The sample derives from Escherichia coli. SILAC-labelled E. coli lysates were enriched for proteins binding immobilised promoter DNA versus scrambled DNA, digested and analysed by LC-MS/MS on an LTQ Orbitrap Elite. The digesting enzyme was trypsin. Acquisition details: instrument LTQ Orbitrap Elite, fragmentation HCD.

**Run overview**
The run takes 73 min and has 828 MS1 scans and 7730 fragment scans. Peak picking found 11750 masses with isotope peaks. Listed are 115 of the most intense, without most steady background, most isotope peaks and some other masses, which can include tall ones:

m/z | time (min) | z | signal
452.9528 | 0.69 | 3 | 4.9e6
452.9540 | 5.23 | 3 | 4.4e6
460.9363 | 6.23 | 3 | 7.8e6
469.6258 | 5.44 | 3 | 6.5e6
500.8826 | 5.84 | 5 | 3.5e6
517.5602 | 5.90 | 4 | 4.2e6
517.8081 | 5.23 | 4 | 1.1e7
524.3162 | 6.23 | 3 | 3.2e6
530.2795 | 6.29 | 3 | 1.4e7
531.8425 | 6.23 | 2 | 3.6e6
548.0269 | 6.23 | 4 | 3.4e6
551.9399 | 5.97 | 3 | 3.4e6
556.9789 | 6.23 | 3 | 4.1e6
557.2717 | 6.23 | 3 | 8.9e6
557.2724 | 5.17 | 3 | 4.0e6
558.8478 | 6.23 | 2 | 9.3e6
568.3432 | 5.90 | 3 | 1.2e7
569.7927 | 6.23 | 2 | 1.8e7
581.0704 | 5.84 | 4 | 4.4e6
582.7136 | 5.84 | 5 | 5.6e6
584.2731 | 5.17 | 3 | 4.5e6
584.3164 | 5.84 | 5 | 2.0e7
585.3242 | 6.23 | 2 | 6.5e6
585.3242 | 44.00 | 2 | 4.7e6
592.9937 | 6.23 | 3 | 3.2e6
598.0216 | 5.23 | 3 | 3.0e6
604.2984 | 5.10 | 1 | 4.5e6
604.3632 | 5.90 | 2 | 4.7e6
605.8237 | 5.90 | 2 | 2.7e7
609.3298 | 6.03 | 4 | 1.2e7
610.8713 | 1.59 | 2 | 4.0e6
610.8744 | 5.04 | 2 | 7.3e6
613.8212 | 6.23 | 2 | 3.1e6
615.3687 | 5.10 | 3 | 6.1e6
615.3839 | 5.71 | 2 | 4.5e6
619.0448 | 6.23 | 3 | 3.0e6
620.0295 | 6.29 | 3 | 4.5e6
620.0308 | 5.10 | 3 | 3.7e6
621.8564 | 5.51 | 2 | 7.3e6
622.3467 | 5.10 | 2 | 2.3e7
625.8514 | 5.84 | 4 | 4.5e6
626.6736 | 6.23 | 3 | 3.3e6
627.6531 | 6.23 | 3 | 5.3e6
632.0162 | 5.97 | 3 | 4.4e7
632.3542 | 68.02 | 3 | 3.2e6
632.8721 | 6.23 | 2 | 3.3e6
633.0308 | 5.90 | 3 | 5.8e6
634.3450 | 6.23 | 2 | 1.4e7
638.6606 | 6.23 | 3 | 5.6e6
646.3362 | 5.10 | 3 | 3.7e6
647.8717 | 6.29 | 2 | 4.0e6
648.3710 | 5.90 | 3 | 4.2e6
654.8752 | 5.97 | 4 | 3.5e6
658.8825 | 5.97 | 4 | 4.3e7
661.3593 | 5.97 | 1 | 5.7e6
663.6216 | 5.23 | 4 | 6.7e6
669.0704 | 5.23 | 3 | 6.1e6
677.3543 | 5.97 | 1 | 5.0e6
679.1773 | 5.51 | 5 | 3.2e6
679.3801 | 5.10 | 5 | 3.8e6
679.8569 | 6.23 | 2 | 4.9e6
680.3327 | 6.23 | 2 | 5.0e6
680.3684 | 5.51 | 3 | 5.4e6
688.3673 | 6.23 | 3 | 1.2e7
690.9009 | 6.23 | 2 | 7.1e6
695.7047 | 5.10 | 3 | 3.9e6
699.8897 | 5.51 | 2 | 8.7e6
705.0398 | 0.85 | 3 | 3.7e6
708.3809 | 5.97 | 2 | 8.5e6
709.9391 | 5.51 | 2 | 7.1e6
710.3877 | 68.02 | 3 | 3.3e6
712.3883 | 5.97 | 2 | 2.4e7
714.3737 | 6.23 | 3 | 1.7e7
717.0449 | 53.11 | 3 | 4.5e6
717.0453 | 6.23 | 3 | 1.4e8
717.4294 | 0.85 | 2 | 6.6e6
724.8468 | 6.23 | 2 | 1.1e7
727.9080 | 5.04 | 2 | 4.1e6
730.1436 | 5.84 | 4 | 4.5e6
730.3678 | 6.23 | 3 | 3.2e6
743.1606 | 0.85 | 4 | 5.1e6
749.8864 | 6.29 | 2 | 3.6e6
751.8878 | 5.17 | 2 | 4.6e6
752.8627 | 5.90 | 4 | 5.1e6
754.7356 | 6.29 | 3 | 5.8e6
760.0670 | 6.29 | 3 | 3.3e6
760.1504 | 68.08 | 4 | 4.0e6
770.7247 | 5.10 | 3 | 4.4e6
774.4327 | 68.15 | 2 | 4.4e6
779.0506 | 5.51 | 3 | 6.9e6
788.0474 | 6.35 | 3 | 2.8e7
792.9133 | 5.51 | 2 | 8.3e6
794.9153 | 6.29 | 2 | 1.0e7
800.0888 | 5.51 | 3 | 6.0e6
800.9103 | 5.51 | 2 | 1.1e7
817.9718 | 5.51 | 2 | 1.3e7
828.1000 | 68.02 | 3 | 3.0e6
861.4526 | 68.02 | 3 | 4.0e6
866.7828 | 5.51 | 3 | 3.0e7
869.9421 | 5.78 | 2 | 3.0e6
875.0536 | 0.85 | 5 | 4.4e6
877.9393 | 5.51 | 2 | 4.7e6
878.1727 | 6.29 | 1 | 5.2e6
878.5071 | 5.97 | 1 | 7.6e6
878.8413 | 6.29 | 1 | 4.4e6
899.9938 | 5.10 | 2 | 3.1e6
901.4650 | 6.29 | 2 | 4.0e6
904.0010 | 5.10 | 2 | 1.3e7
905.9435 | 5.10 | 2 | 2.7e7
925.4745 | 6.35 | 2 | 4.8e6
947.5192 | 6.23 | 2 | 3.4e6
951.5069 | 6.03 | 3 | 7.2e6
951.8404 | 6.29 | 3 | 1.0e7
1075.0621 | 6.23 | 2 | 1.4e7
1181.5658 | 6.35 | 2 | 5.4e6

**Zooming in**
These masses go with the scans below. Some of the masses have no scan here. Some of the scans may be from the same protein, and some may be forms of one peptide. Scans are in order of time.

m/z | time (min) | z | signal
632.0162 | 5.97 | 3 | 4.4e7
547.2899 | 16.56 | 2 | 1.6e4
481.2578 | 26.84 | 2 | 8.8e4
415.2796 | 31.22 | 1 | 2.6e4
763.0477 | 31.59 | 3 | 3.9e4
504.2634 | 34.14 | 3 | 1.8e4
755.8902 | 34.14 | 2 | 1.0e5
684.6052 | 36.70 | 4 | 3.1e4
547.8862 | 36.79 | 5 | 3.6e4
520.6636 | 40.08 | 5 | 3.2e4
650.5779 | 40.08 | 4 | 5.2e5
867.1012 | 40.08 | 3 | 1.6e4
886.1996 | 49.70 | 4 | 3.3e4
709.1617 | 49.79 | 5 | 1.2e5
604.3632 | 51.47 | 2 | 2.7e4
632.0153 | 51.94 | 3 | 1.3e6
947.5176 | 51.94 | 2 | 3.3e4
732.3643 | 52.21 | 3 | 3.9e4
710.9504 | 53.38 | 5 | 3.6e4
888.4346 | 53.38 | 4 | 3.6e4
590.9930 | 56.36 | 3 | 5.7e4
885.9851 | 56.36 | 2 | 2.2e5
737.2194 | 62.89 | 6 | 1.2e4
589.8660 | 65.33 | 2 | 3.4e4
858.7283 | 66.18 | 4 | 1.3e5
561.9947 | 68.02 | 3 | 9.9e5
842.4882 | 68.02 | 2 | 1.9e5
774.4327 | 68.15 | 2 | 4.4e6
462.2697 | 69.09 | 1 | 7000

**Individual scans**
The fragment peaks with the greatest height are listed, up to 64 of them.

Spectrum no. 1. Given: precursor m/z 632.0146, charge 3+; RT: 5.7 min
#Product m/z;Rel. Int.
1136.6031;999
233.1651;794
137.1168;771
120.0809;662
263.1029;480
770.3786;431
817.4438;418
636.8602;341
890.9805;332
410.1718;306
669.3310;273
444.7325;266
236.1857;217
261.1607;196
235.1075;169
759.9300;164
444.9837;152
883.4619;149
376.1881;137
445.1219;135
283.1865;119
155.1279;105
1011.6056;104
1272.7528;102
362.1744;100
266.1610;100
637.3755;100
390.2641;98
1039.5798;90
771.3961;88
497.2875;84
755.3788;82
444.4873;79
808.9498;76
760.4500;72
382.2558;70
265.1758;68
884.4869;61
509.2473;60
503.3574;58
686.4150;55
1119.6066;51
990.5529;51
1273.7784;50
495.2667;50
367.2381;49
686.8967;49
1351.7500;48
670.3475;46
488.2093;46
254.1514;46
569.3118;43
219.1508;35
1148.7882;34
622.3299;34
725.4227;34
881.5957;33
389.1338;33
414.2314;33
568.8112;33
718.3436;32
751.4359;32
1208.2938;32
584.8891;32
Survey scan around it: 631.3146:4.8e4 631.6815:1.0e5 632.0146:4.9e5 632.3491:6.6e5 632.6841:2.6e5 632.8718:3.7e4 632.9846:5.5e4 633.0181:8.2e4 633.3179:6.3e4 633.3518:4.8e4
Match: IFDFVK(+8)PGVITGDDVQK(+8) (confidence 99%)
Source protein: Fructose-bisphosphate aldolase class 2 (fbaA, P0AB72)
Peak annotations:
155.1279	y1
283.1865	y2
382.2558	y3
497.2875	y4
669.3310	y6
770.3786	y7
883.4619	y8
1136.6031	y11
568.8112	y11^2
636.8602	y12^2
759.9300	y14^2
817.4438	y15^2
890.9805	y16^2
261.1607	b2
376.1881	b3
622.3299	b5
137.1168	y1-18
265.1758	y2-18
266.1610	y2-17
233.1651	a2
235.1075	internal-FD-28
236.1857	internal-VK(+8)
254.1514	internal-PGV
263.1029	internal-FD
362.1744	internal-DFV
367.2381	internal-PGVI
389.1338	internal-TGDD
410.1718	internal-FDF
120.0809	Imm-F
569.3118	y11^2 13C

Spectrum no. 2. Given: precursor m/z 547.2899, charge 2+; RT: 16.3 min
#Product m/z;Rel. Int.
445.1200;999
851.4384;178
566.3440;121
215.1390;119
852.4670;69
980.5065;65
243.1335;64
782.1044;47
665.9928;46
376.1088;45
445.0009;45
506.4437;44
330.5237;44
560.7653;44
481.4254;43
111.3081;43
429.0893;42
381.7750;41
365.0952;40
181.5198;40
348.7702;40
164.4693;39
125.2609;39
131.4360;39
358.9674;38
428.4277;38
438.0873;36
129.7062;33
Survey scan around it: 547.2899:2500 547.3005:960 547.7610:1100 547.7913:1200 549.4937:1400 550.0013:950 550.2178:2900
Match: LEGNNPAGSVK(+8) (confidence 60%)
Source protein: Cysteine synthase B (cysM, P16703), if the peptide is right
Peak annotations:
566.3440	y6
851.4384	y9
980.5065	y10
243.1335	b2
215.1390	a2

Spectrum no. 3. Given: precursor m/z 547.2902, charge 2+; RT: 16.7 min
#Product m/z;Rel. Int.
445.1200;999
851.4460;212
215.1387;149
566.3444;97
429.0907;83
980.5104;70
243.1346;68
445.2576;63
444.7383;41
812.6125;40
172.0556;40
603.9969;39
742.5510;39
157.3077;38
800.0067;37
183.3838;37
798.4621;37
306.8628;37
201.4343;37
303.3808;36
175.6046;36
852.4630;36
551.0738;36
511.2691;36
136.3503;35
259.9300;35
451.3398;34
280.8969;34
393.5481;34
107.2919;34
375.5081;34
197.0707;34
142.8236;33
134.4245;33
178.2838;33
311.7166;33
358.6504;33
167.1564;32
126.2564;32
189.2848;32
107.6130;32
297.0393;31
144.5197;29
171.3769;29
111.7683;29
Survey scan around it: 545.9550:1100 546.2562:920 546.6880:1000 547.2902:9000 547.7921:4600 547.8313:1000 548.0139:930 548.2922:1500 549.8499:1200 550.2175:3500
Match: unidentified

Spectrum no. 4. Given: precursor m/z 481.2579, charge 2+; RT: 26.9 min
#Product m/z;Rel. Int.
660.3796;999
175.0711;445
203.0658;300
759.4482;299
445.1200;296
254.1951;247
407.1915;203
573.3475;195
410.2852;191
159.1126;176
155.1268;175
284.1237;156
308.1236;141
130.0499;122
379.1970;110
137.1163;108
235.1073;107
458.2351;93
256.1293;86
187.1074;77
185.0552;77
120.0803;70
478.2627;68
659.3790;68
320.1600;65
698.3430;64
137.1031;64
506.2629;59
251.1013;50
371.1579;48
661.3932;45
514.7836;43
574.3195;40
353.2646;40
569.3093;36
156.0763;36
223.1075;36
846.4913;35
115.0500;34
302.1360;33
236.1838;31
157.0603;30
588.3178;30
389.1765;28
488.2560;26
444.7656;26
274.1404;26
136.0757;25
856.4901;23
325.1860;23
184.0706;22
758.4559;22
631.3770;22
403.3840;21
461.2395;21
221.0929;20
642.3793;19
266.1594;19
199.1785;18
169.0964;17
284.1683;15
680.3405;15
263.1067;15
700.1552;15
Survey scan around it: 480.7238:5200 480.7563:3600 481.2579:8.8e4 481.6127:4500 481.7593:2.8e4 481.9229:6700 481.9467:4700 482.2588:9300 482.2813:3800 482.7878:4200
Match: DSVSYGVVK(+8) (confidence 99%)
Source protein: Fructose-bisphosphate aldolase class 2 (fbaA, P0AB72)
Peak annotations:
155.1268	y1
254.1951	y2
353.2646	y3
410.2852	y4
573.3475	y5
660.3796	y6
759.4482	y7
203.0658	b2
302.1360	b3
137.1163	y1-18
236.1838	y2-18
185.0552	b2-18
284.1237	b3-18
371.1579	b4-18
175.0711	a2
274.1404	a3
159.1126	internal-SV-28
169.0964	internal-SV-18
187.1074	internal-SV
221.0929	internal-YG
223.1075	internal-SY-28
251.1013	internal-SY
308.1236	internal-SYG
320.1600	internal-YGV
407.1915	internal-VSYG
136.0757	Imm-Y

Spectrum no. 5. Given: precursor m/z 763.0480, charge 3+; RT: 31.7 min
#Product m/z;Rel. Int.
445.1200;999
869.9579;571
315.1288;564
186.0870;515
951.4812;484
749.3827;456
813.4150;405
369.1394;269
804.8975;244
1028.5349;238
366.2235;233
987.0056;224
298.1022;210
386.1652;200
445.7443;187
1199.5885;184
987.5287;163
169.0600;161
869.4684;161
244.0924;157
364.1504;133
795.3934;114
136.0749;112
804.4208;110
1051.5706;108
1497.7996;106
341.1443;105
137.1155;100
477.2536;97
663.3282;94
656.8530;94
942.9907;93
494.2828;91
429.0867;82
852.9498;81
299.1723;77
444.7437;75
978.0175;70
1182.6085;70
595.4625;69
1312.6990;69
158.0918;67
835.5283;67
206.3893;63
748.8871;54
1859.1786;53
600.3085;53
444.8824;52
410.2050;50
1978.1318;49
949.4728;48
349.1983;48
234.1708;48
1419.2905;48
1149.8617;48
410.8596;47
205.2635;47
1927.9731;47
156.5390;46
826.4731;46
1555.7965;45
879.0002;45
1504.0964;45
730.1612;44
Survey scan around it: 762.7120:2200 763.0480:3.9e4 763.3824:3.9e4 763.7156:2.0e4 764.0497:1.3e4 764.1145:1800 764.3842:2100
Match: ANEAYLQGQLGNPK(+8)GEDQPNK(+8) (confidence 99%)
Source protein: Fructose-bisphosphate aldolase class 2 (fbaA, P0AB72)
Peak annotations:
366.2235	y3
494.2828	y4
1028.5349	y9
1199.5885	y11
600.3085	y11^2
1312.6990	y12
656.8530	y12^2
749.3827	y14^2
813.4150	y15^2
869.9579	y16^2
951.4812	y17^2
987.0056	y18^2
186.0870	b2
315.1288	b3
386.1652	b4
137.1155	y1-18
349.1983	y3-17
477.2536	y4-17
804.4208	y15-18^2
804.8975	y15-17^2
942.9907	y17-17^2
978.0175	y18-18^2
169.0600	b2-17
298.1022	b3-17
369.1394	b4-17
158.0918	a2
234.1708	internal-PK(+8)
244.0924	internal-NE
299.1723	internal-LQG
341.1443	internal-DQP
364.1504	internal-EAY
136.0749	Imm-Y

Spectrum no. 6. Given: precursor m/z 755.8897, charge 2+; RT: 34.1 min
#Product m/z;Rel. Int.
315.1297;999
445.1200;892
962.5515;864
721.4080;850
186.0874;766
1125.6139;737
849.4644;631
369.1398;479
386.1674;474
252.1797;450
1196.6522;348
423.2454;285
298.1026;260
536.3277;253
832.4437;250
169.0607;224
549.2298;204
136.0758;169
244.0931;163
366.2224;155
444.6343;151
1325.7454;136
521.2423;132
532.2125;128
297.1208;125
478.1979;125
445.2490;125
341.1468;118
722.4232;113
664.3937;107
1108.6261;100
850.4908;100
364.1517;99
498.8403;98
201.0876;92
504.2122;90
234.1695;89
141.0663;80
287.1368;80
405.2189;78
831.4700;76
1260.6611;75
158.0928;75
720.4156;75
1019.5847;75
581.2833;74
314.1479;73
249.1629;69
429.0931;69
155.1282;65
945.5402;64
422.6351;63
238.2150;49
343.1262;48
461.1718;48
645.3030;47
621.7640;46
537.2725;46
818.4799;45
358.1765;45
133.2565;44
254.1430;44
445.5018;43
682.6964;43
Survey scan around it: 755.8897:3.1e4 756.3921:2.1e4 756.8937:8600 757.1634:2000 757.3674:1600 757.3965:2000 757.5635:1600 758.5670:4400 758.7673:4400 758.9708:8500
Relative to scan 5, the neutral mass is about 776.36 Da lighter. Recurring here: scan 5's b2, b3 and b4. Moved by the same mass: that scan's y9 to 252.1797 (y2 here).
Match: ANEAYLQGQLGNPK(+8) (confidence 99%)
Source protein: Fructose-bisphosphate aldolase class 2 (fbaA, P0AB72)
Peak annotations:
155.1282	y1
252.1797	y2
366.2224	y3
423.2454	y4
536.3277	y5
721.4080	y7
849.4644	y8
962.5515	y9
1125.6139	y10
1196.6522	y11
186.0874	b2
315.1297	b3
386.1674	b4
549.2298	b5
234.1695	y2-18
832.4437	y8-17
169.0607	b2-17
297.1208	b3-18
298.1026	b3-17
369.1398	b4-17
158.0928	a2
287.1368	a3
201.0876	internal-EA
244.0931	internal-NE
314.1479	internal-QGQ
364.1517	internal-EAY
136.0758	Imm-Y

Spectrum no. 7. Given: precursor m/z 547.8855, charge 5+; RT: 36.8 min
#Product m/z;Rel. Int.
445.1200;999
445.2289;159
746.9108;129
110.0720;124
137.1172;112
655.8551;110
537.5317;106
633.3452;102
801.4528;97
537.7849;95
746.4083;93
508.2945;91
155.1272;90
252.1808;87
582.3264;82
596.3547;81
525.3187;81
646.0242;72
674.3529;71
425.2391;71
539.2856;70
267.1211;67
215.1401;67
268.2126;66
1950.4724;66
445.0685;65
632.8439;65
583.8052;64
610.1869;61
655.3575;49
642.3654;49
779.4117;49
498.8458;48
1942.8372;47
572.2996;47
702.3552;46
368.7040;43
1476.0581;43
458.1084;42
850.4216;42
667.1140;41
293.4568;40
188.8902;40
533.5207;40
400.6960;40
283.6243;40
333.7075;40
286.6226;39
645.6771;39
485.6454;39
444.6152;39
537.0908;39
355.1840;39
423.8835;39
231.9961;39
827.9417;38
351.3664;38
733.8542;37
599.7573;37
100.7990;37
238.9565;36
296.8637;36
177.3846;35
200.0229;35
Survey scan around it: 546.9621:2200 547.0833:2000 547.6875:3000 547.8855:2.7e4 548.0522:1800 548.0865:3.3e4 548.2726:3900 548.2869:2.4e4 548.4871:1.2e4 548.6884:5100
Match: K(+8)HNLPHNSLNFVFHGGSGSTAQEIK(+8) (confidence 90%)
Source protein: Fructose-bisphosphate aldolase class 2 (fbaA, P0AB72)
Peak annotations:
155.1272	y1
268.2126	y2
525.3187	y4
596.3547	y5
425.2391	b7^2
582.3264	b10^2
655.8551	b11^2
137.1172	y1-18
508.2945	y4-17
110.0720	Imm-H

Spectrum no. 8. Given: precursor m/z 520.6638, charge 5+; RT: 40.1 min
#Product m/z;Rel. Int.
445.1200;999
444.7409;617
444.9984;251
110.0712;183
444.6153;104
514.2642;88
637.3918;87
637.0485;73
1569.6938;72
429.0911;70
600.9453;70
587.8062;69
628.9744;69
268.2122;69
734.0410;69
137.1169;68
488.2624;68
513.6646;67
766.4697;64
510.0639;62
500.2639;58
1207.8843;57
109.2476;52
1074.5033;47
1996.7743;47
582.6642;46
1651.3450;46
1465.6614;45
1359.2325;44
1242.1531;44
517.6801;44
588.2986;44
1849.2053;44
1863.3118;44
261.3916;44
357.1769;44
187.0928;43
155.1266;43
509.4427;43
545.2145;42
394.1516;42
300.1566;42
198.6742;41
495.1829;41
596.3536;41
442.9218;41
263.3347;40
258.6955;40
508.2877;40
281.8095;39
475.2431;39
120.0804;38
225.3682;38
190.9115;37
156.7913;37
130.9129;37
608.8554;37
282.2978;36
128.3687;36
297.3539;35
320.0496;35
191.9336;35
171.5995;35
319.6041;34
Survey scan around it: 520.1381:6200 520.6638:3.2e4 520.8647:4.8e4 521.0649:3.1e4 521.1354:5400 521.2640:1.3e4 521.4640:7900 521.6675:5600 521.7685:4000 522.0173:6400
Against scan 7, this peptide measures about 136.11 Da lighter. Shared peaks include scan 7's y1, y2 and y5. Shifted by that mass, divided by the ion's charge: that scan's b7^2 to 357.1769 (b6^2 here), b10^2 to 514.2642 (b9^2 here).
Match: HNLPHNSLNFVFHGGSGSTAQEIK(+8) (confidence 80%)
Source protein: Fructose-bisphosphate aldolase class 2 (fbaA, P0AB72), if the peptide is right
Peak annotations:
155.1266	y1
268.2122	y2
596.3536	y5
300.1566	b5^2
357.1769	b6^2
514.2642	b9^2
137.1169	y1-18
508.2877	y4-17
110.0712	Imm-H
120.0804	Imm-F

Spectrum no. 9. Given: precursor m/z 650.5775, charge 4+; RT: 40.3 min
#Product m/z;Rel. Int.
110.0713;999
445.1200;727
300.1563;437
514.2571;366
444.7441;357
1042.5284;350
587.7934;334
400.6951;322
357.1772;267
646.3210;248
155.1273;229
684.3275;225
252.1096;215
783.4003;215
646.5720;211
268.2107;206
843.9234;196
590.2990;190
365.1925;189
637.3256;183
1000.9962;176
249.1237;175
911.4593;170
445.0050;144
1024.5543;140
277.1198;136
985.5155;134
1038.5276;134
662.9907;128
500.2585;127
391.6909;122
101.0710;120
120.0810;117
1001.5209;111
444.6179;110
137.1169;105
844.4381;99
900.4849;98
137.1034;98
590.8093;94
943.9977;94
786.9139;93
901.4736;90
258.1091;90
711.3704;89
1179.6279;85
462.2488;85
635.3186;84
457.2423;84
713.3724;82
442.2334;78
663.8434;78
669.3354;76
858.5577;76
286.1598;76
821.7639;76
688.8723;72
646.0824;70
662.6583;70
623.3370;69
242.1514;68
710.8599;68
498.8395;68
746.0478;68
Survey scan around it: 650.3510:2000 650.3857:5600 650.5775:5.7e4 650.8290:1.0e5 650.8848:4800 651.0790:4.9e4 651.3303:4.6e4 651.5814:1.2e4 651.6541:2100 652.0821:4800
Compared with scan 7, the neutral mass is about 136.11 Da lighter. The peaks in common include that scan's y1 and y2. Shifted by that mass, divided by the ion's charge: scan 7's b7^2 to 357.1772 (b6^2 here), b11^2 to 587.7934 (b10^2 here).
Match: HNLPHNSLNFVFHGGSGSTAQEIK(+8) (confidence 99%)
Source protein: Fructose-bisphosphate aldolase class 2 (fbaA, P0AB72)
Peak annotations:
155.1273	y1
268.2107	y2
985.5155	y10
1042.5284	y11
590.2990	y12^2
713.3724	y14^2
843.9234	y16^2
1000.9962	y19^2
783.4003	y22^3
252.1096	b2
365.1925	b3
462.2488	b4
300.1563	b5^2
357.1772	b6^2
400.6951	b7^2
457.2423	b8^2
514.2571	b9^2
587.7934	b10^2
637.3256	b11^2
710.8599	b12^2
137.1169	y1-18
911.4593	y9-17
391.6909	b7-18^2
646.0824	prec-18^4
646.3210	prec-17^4
258.1091	internal-QE
442.2334	internal-AQEI
101.0710	Imm-Q
110.0713	Imm-H
120.0810	Imm-F
646.5720	prec-17^4 13C

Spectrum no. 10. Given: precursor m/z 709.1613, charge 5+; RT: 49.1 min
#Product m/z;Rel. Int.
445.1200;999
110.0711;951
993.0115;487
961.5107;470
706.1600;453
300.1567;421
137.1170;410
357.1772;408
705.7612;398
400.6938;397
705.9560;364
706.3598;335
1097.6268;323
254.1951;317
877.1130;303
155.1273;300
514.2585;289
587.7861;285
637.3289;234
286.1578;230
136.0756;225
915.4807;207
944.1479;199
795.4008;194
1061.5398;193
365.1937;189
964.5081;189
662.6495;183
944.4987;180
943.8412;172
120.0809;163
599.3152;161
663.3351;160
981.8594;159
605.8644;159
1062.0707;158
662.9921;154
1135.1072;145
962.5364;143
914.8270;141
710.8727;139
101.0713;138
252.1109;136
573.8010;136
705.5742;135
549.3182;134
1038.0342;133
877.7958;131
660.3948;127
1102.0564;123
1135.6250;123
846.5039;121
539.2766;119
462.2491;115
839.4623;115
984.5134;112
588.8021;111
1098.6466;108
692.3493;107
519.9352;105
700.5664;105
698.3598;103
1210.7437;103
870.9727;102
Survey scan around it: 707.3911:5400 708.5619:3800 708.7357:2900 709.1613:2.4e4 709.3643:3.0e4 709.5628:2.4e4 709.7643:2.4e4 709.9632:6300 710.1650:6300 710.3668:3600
Compared with scan 9, this peptide measures about 942.49 Da heavier. The peaks in common include scan 9's b5^2, b6^2, b7^2, b9^2, b10^2, b11^2, b12^2 and y1. Shifted by that mass, divided by the ion's charge: that scan's y12^2 to 1061.5398 (y21^2 here).
Match: HNLPHNSLNFVFHGGSGSTAQEIK(+8)DSVSYGVVK(+8) (confidence 99%)
Source protein: Fructose-bisphosphate aldolase class 2 (fbaA, P0AB72)
Peak annotations:
155.1273	y1
254.1951	y2
961.5107	y9
1097.6268	y10
549.3182	y10^2
605.8644	y11^2
964.5081	y19^2
993.0115	y20^2
1061.5398	y21^2
877.1130	y25^3
252.1109	b2
365.1937	b3
462.2491	b4
599.3152	b5
300.1567	b5^2
357.1772	b6^2
400.6938	b7^2
514.2585	b9^2
587.7861	b10^2
637.3289	b11^2
710.8727	b12^2
519.9352	b13^3
137.1170	y1-18
944.4987	y9-17
984.5134	y20-17^2
705.7612	prec-17^5
101.0713	Imm-Q
110.0711	Imm-H
120.0809	Imm-F
136.0756	Imm-Y
705.9560	prec-17^5 13C
706.1600	prec-17^5 13C2
706.3598	prec-17^5 13C3

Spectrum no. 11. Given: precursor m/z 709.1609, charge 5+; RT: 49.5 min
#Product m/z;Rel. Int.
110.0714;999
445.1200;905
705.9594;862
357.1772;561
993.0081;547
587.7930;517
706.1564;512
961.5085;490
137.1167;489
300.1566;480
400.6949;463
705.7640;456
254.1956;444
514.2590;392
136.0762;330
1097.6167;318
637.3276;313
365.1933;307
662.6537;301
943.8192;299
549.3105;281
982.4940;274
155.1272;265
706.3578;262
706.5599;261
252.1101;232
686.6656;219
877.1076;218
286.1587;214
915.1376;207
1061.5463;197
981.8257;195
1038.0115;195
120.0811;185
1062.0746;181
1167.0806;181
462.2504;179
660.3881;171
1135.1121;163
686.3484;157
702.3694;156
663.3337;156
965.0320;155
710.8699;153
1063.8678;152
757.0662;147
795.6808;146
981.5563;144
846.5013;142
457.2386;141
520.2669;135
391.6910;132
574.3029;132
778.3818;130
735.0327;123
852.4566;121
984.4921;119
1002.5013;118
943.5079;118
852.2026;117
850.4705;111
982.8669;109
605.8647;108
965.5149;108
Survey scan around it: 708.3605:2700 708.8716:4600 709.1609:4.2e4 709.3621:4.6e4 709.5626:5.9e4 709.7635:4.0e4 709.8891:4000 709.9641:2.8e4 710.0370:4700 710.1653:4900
Same precursor as scan 10 and at about the same time. The peaks in common include scan 10's y2, y9, y10, y10^2, y11^2, y20^2, y21^2 and y25^3.
Match: HNLPHNSLNFVFHGGSGSTAQEIK(+8)DSVSYGVVK(+8) (confidence 99%)
Source protein: Fructose-bisphosphate aldolase class 2 (fbaA, P0AB72)
Peak annotations:
155.1272	y1
254.1956	y2
660.3881	y6
961.5085	y9
1097.6167	y10
549.3105	y10^2
605.8647	y11^2
993.0081	y20^2
1061.5463	y21^2
757.0662	y22^3
877.1076	y25^3
943.8192	y27^3
981.8257	y28^3
252.1101	b2
365.1933	b3
462.2504	b4
300.1566	b5^2
357.1772	b6^2
400.6949	b7^2
457.2386	b8^2
514.2590	b9^2
587.7930	b10^2
637.3276	b11^2
710.8699	b12^2
1038.0115	b20^2
735.0327	b21^3
137.1167	y1-18
943.5079	y9-18
984.4921	y20-17^2
391.6910	b7-18^2
705.7640	prec-17^5
110.0714	Imm-H
120.0811	Imm-F
136.0762	Imm-Y
705.9594	prec-17^5 13C
706.1564	prec-17^5 13C2
706.3578	prec-17^5 13C3

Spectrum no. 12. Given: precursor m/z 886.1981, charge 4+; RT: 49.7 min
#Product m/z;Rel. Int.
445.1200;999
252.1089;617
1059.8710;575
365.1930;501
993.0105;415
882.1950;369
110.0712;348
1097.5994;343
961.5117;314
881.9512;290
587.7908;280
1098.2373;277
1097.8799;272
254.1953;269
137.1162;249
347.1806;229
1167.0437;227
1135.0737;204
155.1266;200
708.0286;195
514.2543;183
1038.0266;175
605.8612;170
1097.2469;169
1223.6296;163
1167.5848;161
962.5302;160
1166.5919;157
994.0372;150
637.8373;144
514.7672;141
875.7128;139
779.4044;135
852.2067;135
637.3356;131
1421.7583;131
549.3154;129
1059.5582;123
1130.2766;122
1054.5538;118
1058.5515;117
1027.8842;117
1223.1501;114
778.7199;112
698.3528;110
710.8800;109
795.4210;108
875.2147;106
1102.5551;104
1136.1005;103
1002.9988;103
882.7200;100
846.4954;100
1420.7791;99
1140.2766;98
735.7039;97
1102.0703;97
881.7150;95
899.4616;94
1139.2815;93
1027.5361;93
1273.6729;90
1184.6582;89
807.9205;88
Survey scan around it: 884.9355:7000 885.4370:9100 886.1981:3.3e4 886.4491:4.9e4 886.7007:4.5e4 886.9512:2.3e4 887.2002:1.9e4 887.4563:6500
Same neutral mass as scan 11, in a different charge state and at about the same time. The peaks in common include scan 11's b11^2, y1, y2, y9, y10, y10^2, y11^2 and y20^2.
Match: HNLPHNSLNFVFHGGSGSTAQEIK(+8)DSVSYGVVK(+8) (confidence 90%)
Source protein: Fructose-bisphosphate aldolase class 2 (fbaA, P0AB72)
Peak annotations:
155.1266	y1
254.1953	y2
846.4954	y8
961.5117	y9
1097.5994	y10
549.3154	y10^2
605.8612	y11^2
993.0105	y20^2
708.0286	y21^3
1135.0737	y22^2
1027.5361	y29^3
1059.8710	y30^3
252.1089	b2
365.1930	b3
514.2543	b9^2
587.7908	b10^2
637.3356	b11^2
779.4044	b13^2
137.1162	y1-18
347.1806	b3-18
881.7150	prec-18^4
881.9512	prec-17^4
110.0712	Imm-H
637.8373	b11^2 13C
882.1950	prec-17^4 13C

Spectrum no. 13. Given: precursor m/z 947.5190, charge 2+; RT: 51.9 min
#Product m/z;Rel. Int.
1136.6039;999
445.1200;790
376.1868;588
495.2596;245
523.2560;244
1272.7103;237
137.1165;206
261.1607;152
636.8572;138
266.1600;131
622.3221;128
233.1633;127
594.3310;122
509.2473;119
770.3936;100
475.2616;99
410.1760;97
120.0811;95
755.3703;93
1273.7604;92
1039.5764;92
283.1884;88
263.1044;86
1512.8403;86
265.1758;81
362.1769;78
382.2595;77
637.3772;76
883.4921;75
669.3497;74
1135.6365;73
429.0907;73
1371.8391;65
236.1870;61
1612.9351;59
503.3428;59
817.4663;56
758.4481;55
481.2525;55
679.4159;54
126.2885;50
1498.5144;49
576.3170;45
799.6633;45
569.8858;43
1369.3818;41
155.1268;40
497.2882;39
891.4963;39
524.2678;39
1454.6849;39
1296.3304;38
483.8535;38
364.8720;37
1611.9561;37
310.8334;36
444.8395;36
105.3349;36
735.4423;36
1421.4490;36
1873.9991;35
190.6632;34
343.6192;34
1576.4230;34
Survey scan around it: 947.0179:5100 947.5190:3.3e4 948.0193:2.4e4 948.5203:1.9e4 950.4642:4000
Same neutral mass as scan 1, in a different charge state, but 46 min later. Shared peaks include that scan's b3, b5, y1, y2, y3, y4, y11 and y12^2.
Match: IFDFVK(+8)PGVITGDDVQK(+8) (confidence 99%)
Source protein: Fructose-bisphosphate aldolase class 2 (fbaA, P0AB72)
Peak annotations:
155.1268	y1
283.1884	y2
382.2595	y3
497.2882	y4
1136.6039	y11
1272.7103	y12
636.8572	y12^2
261.1607	b2
376.1868	b3
523.2560	b4
622.3221	b5
137.1165	y1-18
265.1758	y2-18
266.1600	y2-17
233.1633	a2
495.2596	a4
594.3310	a5
236.1870	internal-VK(+8)
263.1044	internal-FD
120.0811	Imm-F

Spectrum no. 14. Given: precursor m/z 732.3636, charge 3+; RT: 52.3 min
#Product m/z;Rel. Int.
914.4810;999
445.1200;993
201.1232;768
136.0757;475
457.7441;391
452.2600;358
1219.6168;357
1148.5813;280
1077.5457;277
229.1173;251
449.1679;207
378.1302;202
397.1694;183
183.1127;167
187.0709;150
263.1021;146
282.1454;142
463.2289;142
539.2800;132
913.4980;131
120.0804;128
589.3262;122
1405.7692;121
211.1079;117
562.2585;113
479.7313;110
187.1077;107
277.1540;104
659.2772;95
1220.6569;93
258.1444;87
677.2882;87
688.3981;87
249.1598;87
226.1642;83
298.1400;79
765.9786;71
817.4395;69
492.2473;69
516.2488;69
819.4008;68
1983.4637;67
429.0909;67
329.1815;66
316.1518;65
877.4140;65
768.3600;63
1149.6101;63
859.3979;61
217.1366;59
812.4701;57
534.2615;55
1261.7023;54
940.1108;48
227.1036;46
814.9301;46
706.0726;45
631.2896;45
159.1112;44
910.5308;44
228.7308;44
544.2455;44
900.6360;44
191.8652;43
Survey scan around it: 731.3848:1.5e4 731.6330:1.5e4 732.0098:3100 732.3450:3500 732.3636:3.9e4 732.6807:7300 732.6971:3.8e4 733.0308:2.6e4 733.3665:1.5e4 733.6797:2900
Match: EVADFDISVAAYPEVHPEAK(+8) (confidence 99%)
Source protein: 5,10-methylenetetrahydrofolate reductase (metF, P0AEZ1)
Peak annotations:
226.1642	y2
452.2600	y4
589.3262	y5
688.3981	y6
817.4395	y7
914.4810	y8
457.7441	y8^2
1077.5457	y9
539.2800	y9^2
1148.5813	y10
1219.6168	y11
229.1173	b2
562.2585	b5
677.2882	b6
211.1079	b2-18
282.1454	b3-18
397.1694	b4-18
544.2455	b5-18
659.2772	b6-18
859.3979	b8-18
201.1232	a2
159.1112	internal-SV-28
187.0709	internal-AD
187.1077	internal-SV
227.1036	internal-PE
258.1444	internal-SVA
263.1021	internal-DF
298.1400	internal-PEA
316.1518	internal-DIS
329.1815	internal-SVAA
378.1302	internal-DFD
449.1679	internal-ADFD
463.2289	internal-PEVH
120.0804	Imm-F
136.0757	Imm-Y

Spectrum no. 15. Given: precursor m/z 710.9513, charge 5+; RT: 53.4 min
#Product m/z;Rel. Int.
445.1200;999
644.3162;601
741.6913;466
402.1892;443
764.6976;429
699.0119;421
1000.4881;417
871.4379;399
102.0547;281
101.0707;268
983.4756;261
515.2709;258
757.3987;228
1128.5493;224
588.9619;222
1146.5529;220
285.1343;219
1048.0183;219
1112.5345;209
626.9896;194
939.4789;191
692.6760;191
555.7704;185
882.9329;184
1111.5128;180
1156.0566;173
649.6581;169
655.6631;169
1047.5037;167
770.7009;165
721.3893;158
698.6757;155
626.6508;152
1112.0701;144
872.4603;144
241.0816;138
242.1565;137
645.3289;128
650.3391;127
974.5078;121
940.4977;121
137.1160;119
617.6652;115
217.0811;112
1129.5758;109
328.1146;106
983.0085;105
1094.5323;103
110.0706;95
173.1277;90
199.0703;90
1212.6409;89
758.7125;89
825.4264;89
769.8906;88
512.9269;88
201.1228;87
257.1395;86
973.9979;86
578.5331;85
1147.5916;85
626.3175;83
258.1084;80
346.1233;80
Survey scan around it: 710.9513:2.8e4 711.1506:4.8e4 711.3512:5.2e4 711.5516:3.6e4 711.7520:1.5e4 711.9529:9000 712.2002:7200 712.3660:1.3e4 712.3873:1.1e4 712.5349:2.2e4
Match: HFAATGK(+8)PLFSSHM(ox)IDLSEESLQENIEIC(cam)SK(+8) (confidence 98%)
Source protein: Fructose-bisphosphate aldolase class 2 (fbaA, P0AB72)
Peak annotations:
242.1565	y2
402.1892	y3
515.2709	y4
644.3162	y5
757.3987	y6
871.4379	y7
1000.4881	y8
1128.5493	y9
285.1343	b2
721.3893	b7
512.9269	b14^3
825.4264	b15^2
882.9329	b16^2
588.9619	b16^3
939.4789	b17^2
626.6508	b17^3
983.0085	b18^2
655.6631	b18^3
1047.5037	b19^2
698.6757	b19^3
741.6913	b20^3
770.7009	b21^3
137.1160	y1-18
626.3175	y5-18
983.4756	y8-17
1111.5128	y9-17
555.7704	y9-18^2
1147.5916	b11-18
973.9979	b18-18^2
1146.5529	b21-18^2
257.1395	a2
173.1277	internal-LS-28
199.0703	internal-SE-18
201.1228	internal-LS
217.0811	internal-SE
258.1084	internal-QE
328.1146	internal-SEE-18
346.1233	internal-SEE
101.0707	Imm-Q
102.0547	Imm-E
110.0706	Imm-H
626.9896	b17^3 13C
974.5078	b18-18^2 13C

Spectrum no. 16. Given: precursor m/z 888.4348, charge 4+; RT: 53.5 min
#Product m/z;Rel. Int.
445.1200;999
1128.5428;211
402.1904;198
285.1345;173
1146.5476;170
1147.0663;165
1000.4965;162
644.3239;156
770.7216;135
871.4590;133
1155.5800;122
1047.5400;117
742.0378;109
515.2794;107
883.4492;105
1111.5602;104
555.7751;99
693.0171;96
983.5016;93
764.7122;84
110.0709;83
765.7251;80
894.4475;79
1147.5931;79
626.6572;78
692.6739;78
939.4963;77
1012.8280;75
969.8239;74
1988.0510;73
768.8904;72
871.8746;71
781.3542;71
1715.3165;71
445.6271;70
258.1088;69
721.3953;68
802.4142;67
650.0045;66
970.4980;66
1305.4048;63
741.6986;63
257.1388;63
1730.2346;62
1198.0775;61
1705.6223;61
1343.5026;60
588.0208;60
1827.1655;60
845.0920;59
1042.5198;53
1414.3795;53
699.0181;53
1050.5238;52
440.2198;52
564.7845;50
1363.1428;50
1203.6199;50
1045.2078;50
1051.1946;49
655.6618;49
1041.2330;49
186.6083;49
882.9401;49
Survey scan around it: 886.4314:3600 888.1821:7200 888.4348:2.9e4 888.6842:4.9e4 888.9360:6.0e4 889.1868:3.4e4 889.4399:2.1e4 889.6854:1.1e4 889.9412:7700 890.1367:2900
Same neutral mass as scan 15, in a different charge state and at about the same time. The peaks in common include that scan's b17^3, b18^3, b20^3, y3, y4, y5, y8 and y9.
Match: HFAATGK(+8)PLFSSHM(ox)IDLSEESLQENIEIC(cam)SK(+8) (confidence 90%)
Source protein: Fructose-bisphosphate aldolase class 2 (fbaA, P0AB72)
Peak annotations:
402.1904	y3
515.2794	y4
644.3239	y5
871.4590	y7
1000.4965	y8
1128.5428	y9
564.7845	y9^2
285.1345	b2
721.3953	b7
768.8904	b14^2
882.9401	b16^2
939.4963	b17^2
626.6572	b17^3
655.6618	b18^3
1047.5400	b19^2
741.6986	b20^3
1155.5800	b21^2
770.7216	b21^3
969.8239	b26^3
1012.8280	b27^3
1050.5238	b28^3
555.7751	y9-18^2
1146.5476	b21-18^2
1147.0663	b21-17^2
257.1388	a2
110.0709	Imm-H
742.0378	b20^3 13C

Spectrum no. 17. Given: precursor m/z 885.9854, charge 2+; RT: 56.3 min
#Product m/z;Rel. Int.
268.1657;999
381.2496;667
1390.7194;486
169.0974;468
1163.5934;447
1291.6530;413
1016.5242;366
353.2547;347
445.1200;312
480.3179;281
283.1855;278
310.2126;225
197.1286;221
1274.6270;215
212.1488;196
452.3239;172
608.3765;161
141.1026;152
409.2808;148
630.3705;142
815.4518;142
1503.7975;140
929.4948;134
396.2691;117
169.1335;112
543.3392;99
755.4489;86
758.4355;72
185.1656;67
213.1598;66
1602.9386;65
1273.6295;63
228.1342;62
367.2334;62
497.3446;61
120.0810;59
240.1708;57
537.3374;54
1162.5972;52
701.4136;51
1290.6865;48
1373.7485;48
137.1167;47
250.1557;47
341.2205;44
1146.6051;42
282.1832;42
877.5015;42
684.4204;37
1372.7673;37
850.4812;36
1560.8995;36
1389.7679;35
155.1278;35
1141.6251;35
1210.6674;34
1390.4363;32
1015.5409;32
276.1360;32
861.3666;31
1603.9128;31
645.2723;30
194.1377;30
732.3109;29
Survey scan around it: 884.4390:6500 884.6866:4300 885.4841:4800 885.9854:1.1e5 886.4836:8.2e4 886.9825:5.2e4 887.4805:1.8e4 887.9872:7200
Match: APVIVQFSNGGASFIAGK(+8) (confidence 99%)
Source protein: Fructose-bisphosphate aldolase class 2 (fbaA, P0AB72)
Peak annotations:
155.1278	y1
212.1488	y2
283.1855	y3
396.2691	y4
543.3392	y5
630.3705	y6
701.4136	y7
758.4355	y8
815.4518	y9
929.4948	y10
1016.5242	y11
1163.5934	y12
1291.6530	y13
1390.7194	y14
1503.7975	y15
169.0974	b2
268.1657	b3
381.2496	b4
480.3179	b5
608.3765	b6
755.4489	b7
137.1167	y1-18
194.1377	y2-18
1274.6270	y13-17
250.1557	b3-18
141.1026	a2
240.1708	a3
353.2547	a4
452.3239	a5
169.1335	internal-PV-28
185.1656	internal-VI-28
197.1286	internal-PV
213.1598	internal-VI
228.1342	internal-VQ
276.1360	internal-QF
310.2126	internal-PVI
341.2205	internal-IVQ
409.2808	internal-PVIV
537.3374	internal-PVIVQ
120.0810	Imm-F

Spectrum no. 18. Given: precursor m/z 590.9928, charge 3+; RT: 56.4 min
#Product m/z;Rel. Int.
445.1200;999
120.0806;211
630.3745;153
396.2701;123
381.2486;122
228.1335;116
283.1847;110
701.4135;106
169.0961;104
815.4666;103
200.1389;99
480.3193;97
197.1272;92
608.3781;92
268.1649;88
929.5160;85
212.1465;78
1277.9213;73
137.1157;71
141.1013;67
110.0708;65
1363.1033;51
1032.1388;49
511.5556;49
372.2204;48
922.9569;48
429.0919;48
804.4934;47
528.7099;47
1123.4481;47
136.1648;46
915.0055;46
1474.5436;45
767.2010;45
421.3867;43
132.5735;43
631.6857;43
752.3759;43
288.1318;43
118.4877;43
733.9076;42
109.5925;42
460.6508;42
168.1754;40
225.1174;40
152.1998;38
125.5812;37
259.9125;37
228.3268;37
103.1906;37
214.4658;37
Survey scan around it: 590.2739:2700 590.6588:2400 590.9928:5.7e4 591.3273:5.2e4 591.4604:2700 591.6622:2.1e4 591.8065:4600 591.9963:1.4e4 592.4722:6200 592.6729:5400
The same neutral mass as scan 17, in a different charge state and at about the same time. The peaks in common include scan 17's b4, b5, b6, y2, y3, y4, y6 and y7.
Match: APVIVQFSNGGASFIAGK(+8) (confidence 99%)
Source protein: Fructose-bisphosphate aldolase class 2 (fbaA, P0AB72)
Peak annotations:
212.1465	y2
283.1847	y3
396.2701	y4
630.3745	y6
701.4135	y7
169.0961	b2
268.1649	b3
381.2486	b4
480.3193	b5
608.3781	b6
137.1157	y1-18
141.1013	a2
120.0806	Imm-F

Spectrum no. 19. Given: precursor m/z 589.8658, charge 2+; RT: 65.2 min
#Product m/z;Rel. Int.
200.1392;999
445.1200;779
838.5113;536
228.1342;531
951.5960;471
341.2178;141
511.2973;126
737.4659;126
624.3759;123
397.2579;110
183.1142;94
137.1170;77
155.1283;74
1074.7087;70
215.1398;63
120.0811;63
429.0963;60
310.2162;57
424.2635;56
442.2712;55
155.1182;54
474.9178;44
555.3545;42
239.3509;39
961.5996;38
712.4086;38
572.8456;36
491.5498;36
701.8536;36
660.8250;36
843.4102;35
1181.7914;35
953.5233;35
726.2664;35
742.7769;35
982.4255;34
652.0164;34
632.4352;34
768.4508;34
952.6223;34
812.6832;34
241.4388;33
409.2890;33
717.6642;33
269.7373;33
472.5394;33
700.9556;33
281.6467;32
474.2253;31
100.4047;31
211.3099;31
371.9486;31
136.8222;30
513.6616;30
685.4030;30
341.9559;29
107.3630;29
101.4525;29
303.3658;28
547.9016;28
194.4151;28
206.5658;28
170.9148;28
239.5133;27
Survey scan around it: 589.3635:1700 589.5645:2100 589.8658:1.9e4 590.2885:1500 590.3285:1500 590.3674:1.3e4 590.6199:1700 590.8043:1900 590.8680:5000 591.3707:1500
Match: NLLTLLNLEK(+8) (confidence 99%)
Source protein: Acyl-CoA thioesterase 2 (tesB, P0AGG3)
Peak annotations:
155.1283	y1
397.2579	y3
511.2973	y4
624.3759	y5
737.4659	y6
838.5113	y7
951.5960	y8
228.1342	b2
341.2178	b3
442.2712	b4
555.3545	b5
137.1170	y1-18
424.2635	b4-18
200.1392	a2
215.1398	internal-LT

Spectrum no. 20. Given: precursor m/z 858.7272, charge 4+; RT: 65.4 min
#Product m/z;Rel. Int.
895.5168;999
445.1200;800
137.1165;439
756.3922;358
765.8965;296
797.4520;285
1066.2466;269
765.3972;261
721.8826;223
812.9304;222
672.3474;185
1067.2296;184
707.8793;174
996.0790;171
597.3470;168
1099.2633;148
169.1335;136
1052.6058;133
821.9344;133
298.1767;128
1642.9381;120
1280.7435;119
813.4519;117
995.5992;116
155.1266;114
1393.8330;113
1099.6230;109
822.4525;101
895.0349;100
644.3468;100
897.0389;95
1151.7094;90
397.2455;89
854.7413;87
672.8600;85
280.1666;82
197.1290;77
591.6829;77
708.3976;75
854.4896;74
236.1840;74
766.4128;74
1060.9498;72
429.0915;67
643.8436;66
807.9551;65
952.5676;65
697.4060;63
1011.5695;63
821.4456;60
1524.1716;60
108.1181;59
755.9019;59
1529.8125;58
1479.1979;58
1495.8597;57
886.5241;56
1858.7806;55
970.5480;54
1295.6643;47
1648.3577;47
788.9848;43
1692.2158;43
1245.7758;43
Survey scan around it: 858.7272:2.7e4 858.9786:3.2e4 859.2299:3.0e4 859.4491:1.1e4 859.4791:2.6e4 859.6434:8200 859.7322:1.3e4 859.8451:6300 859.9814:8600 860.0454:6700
Match: not identified

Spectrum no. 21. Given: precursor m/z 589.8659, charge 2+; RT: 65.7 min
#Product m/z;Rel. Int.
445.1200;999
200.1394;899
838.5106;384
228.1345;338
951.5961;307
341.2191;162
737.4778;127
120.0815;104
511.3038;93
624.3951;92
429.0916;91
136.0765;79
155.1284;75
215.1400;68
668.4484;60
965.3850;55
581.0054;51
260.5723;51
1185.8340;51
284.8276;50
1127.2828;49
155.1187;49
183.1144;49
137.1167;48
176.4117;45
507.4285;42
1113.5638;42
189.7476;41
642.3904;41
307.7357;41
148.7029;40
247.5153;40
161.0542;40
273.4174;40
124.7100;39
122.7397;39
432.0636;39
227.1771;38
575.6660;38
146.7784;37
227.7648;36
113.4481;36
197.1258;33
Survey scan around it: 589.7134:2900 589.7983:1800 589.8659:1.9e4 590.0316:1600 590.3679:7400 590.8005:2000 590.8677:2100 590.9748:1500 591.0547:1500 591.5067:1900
Same precursor as scan 19 and at about the same time. Recurring here: scan 19's b2, b3, y1, y4, y6, y7 and y8.
Match: NLLTLLNLEK(+8) (confidence 99%)
Source protein: Acyl-CoA thioesterase 2 (tesB, P0AGG3)
Peak annotations:
155.1284	y1
511.3038	y4
737.4778	y6
838.5106	y7
951.5961	y8
228.1345	b2
341.2191	b3
137.1167	y1-18
200.1394	a2
215.1400	internal-LT
227.1771	internal-LL

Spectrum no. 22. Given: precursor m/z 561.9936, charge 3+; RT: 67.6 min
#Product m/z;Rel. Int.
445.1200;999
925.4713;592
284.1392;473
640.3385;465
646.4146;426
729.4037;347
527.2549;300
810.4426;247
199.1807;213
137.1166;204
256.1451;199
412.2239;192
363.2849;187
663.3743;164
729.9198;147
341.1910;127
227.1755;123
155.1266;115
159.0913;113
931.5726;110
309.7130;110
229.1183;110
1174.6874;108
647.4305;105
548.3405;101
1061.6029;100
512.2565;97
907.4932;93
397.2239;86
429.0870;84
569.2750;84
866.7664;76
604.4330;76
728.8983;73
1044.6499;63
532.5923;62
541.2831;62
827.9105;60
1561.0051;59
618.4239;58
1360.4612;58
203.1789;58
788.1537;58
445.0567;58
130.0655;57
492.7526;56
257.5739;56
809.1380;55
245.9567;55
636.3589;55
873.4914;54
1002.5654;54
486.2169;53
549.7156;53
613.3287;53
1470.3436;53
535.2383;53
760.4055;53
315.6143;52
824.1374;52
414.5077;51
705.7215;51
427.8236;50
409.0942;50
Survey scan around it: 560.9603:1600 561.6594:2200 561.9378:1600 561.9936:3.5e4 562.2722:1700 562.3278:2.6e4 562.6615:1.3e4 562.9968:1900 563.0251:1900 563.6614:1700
Match: K(+8)LLPWIDGLLDAGEK(+8) (confidence 99%)
Source protein: Fructose-bisphosphate aldolase class 2 (fbaA, P0AB72)
Peak annotations:
155.1266	y1
341.1910	y3
412.2239	y4
527.2549	y5
640.3385	y6
810.4426	y8
925.4713	y9
363.2849	b3
646.4146	b5
137.1166	y1-18
618.4239	a5
397.2239	internal-LPW
569.2750	internal-PWIDG
159.0913	Imm-W

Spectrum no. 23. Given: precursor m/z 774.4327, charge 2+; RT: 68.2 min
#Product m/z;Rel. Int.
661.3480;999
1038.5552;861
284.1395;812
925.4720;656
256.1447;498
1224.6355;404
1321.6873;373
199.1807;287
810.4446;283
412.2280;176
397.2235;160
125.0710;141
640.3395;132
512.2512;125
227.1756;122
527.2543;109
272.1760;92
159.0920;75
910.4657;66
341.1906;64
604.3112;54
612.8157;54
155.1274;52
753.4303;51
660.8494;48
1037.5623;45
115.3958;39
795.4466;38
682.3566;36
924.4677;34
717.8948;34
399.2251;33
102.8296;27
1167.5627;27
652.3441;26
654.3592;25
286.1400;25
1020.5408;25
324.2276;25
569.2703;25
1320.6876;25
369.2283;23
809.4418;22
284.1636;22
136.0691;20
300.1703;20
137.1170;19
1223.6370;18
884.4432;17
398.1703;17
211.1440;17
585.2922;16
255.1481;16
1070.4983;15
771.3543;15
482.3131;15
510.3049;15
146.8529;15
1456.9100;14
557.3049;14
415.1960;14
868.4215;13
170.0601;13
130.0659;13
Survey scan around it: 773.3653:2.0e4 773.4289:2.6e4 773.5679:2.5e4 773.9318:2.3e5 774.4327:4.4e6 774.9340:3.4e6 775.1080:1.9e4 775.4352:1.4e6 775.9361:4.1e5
Relative to scan 22, the neutral mass is about 136.11 Da lighter. The peaks in common include scan 22's y1, y3, y4, y5, y6, y8 and y9. Shifted by that mass: scan 22's b3 to 227.1756 (b2 here), b5 to 510.3049 (b4 here).
Match: LLPWIDGLLDAGEK(+8) (confidence 99%)
Source protein: Fructose-bisphosphate aldolase class 2 (fbaA, P0AB72)
Peak annotations:
155.1274	y1
341.1906	y3
412.2280	y4
527.2543	y5
640.3395	y6
753.4303	y7
810.4446	y8
925.4720	y9
1038.5552	y10
1224.6355	y11
612.8157	y11^2
1321.6873	y12
661.3480	y12^2
717.8948	y13^2
227.1756	b2
324.2276	b3
510.3049	b4
795.4466	b7
137.1170	y1-18
1020.5408	y10-18
604.3112	y11-17^2
652.3441	y12-18^2
199.1807	a2
482.3131	a4
211.1440	internal-LP
256.1447	internal-PW-28
272.1760	internal-WI-28
284.1395	internal-PW
286.1400	internal-IDG
300.1703	internal-WI
397.2235	internal-LPW
399.2251	internal-IDGL
415.1960	internal-WID
512.2512	internal-PWID
569.2703	internal-PWIDG
682.3566	internal-PWIDGL
159.0920	Imm-W

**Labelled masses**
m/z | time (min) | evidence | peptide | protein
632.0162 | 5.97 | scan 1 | IFDFVK(+8)PGVITGDDVQK(+8) | fbaA
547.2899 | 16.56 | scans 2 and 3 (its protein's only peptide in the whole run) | LEGNNPAGSVK(+8) (uncertain) | cysM, if the peptide is right (rests on one peptide)
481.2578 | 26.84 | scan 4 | DSVSYGVVK(+8) | fbaA
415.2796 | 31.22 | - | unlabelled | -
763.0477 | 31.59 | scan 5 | ANEAYLQGQLGNPK(+8)GEDQPNK(+8) | fbaA
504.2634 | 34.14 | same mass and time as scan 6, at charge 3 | ANEAYLQGQLGNPK(+8) | fbaA
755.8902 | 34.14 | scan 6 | ANEAYLQGQLGNPK(+8) | fbaA
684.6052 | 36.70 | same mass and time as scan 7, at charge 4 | K(+8)HNLPHNSLNFVFHGGSGSTAQEIK(+8) | fbaA
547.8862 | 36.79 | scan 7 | K(+8)HNLPHNSLNFVFHGGSGSTAQEIK(+8) | fbaA
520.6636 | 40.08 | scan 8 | HNLPHNSLNFVFHGGSGSTAQEIK(+8) (uncertain) | fbaA, if the peptide is right
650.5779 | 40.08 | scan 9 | HNLPHNSLNFVFHGGSGSTAQEIK(+8) | fbaA
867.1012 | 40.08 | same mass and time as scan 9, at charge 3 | HNLPHNSLNFVFHGGSGSTAQEIK(+8) | fbaA
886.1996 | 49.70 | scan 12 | HNLPHNSLNFVFHGGSGSTAQEIK(+8)DSVSYGVVK(+8) | fbaA
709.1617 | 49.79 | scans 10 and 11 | HNLPHNSLNFVFHGGSGSTAQEIK(+8)DSVSYGVVK(+8) | fbaA
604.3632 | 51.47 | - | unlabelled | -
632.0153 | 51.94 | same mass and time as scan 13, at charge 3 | IFDFVK(+8)PGVITGDDVQK(+8) | fbaA
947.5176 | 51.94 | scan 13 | IFDFVK(+8)PGVITGDDVQK(+8) | fbaA
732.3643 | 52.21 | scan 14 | EVADFDISVAAYPEVHPEAK(+8) | metF
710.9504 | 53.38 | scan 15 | HFAATGK(+8)PLFSSHM(ox)IDLSEESLQENIEIC(cam)SK(+8) | fbaA
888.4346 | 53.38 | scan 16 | HFAATGK(+8)PLFSSHM(ox)IDLSEESLQENIEIC(cam)SK(+8) | fbaA
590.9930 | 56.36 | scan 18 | APVIVQFSNGGASFIAGK(+8) | fbaA
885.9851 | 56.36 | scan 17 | APVIVQFSNGGASFIAGK(+8) | fbaA
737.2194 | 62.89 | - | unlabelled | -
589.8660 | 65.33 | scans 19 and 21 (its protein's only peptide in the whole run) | NLLTLLNLEK(+8) | tesB (rests on one peptide)
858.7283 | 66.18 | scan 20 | unlabelled | -
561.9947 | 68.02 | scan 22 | K(+8)LLPWIDGLLDAGEK(+8) | fbaA
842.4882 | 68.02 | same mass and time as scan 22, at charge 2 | K(+8)LLPWIDGLLDAGEK(+8) | fbaA
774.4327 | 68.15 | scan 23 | LLPWIDGLLDAGEK(+8) | fbaA
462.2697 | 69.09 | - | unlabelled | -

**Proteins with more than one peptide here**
- Scans 1, 4, 5, 6, 7, 9, 10, 11, 12, 13, 15, 16, 17, 18, 22 and 23: 11 peptides of Fructose-bisphosphate aldolase class 2 (fbaA, P0AB72). These scans cover residues 4-20, 55-72, 115-160, 252-285 and 306-326 of its 359 residues. Scan 8 may belong here too.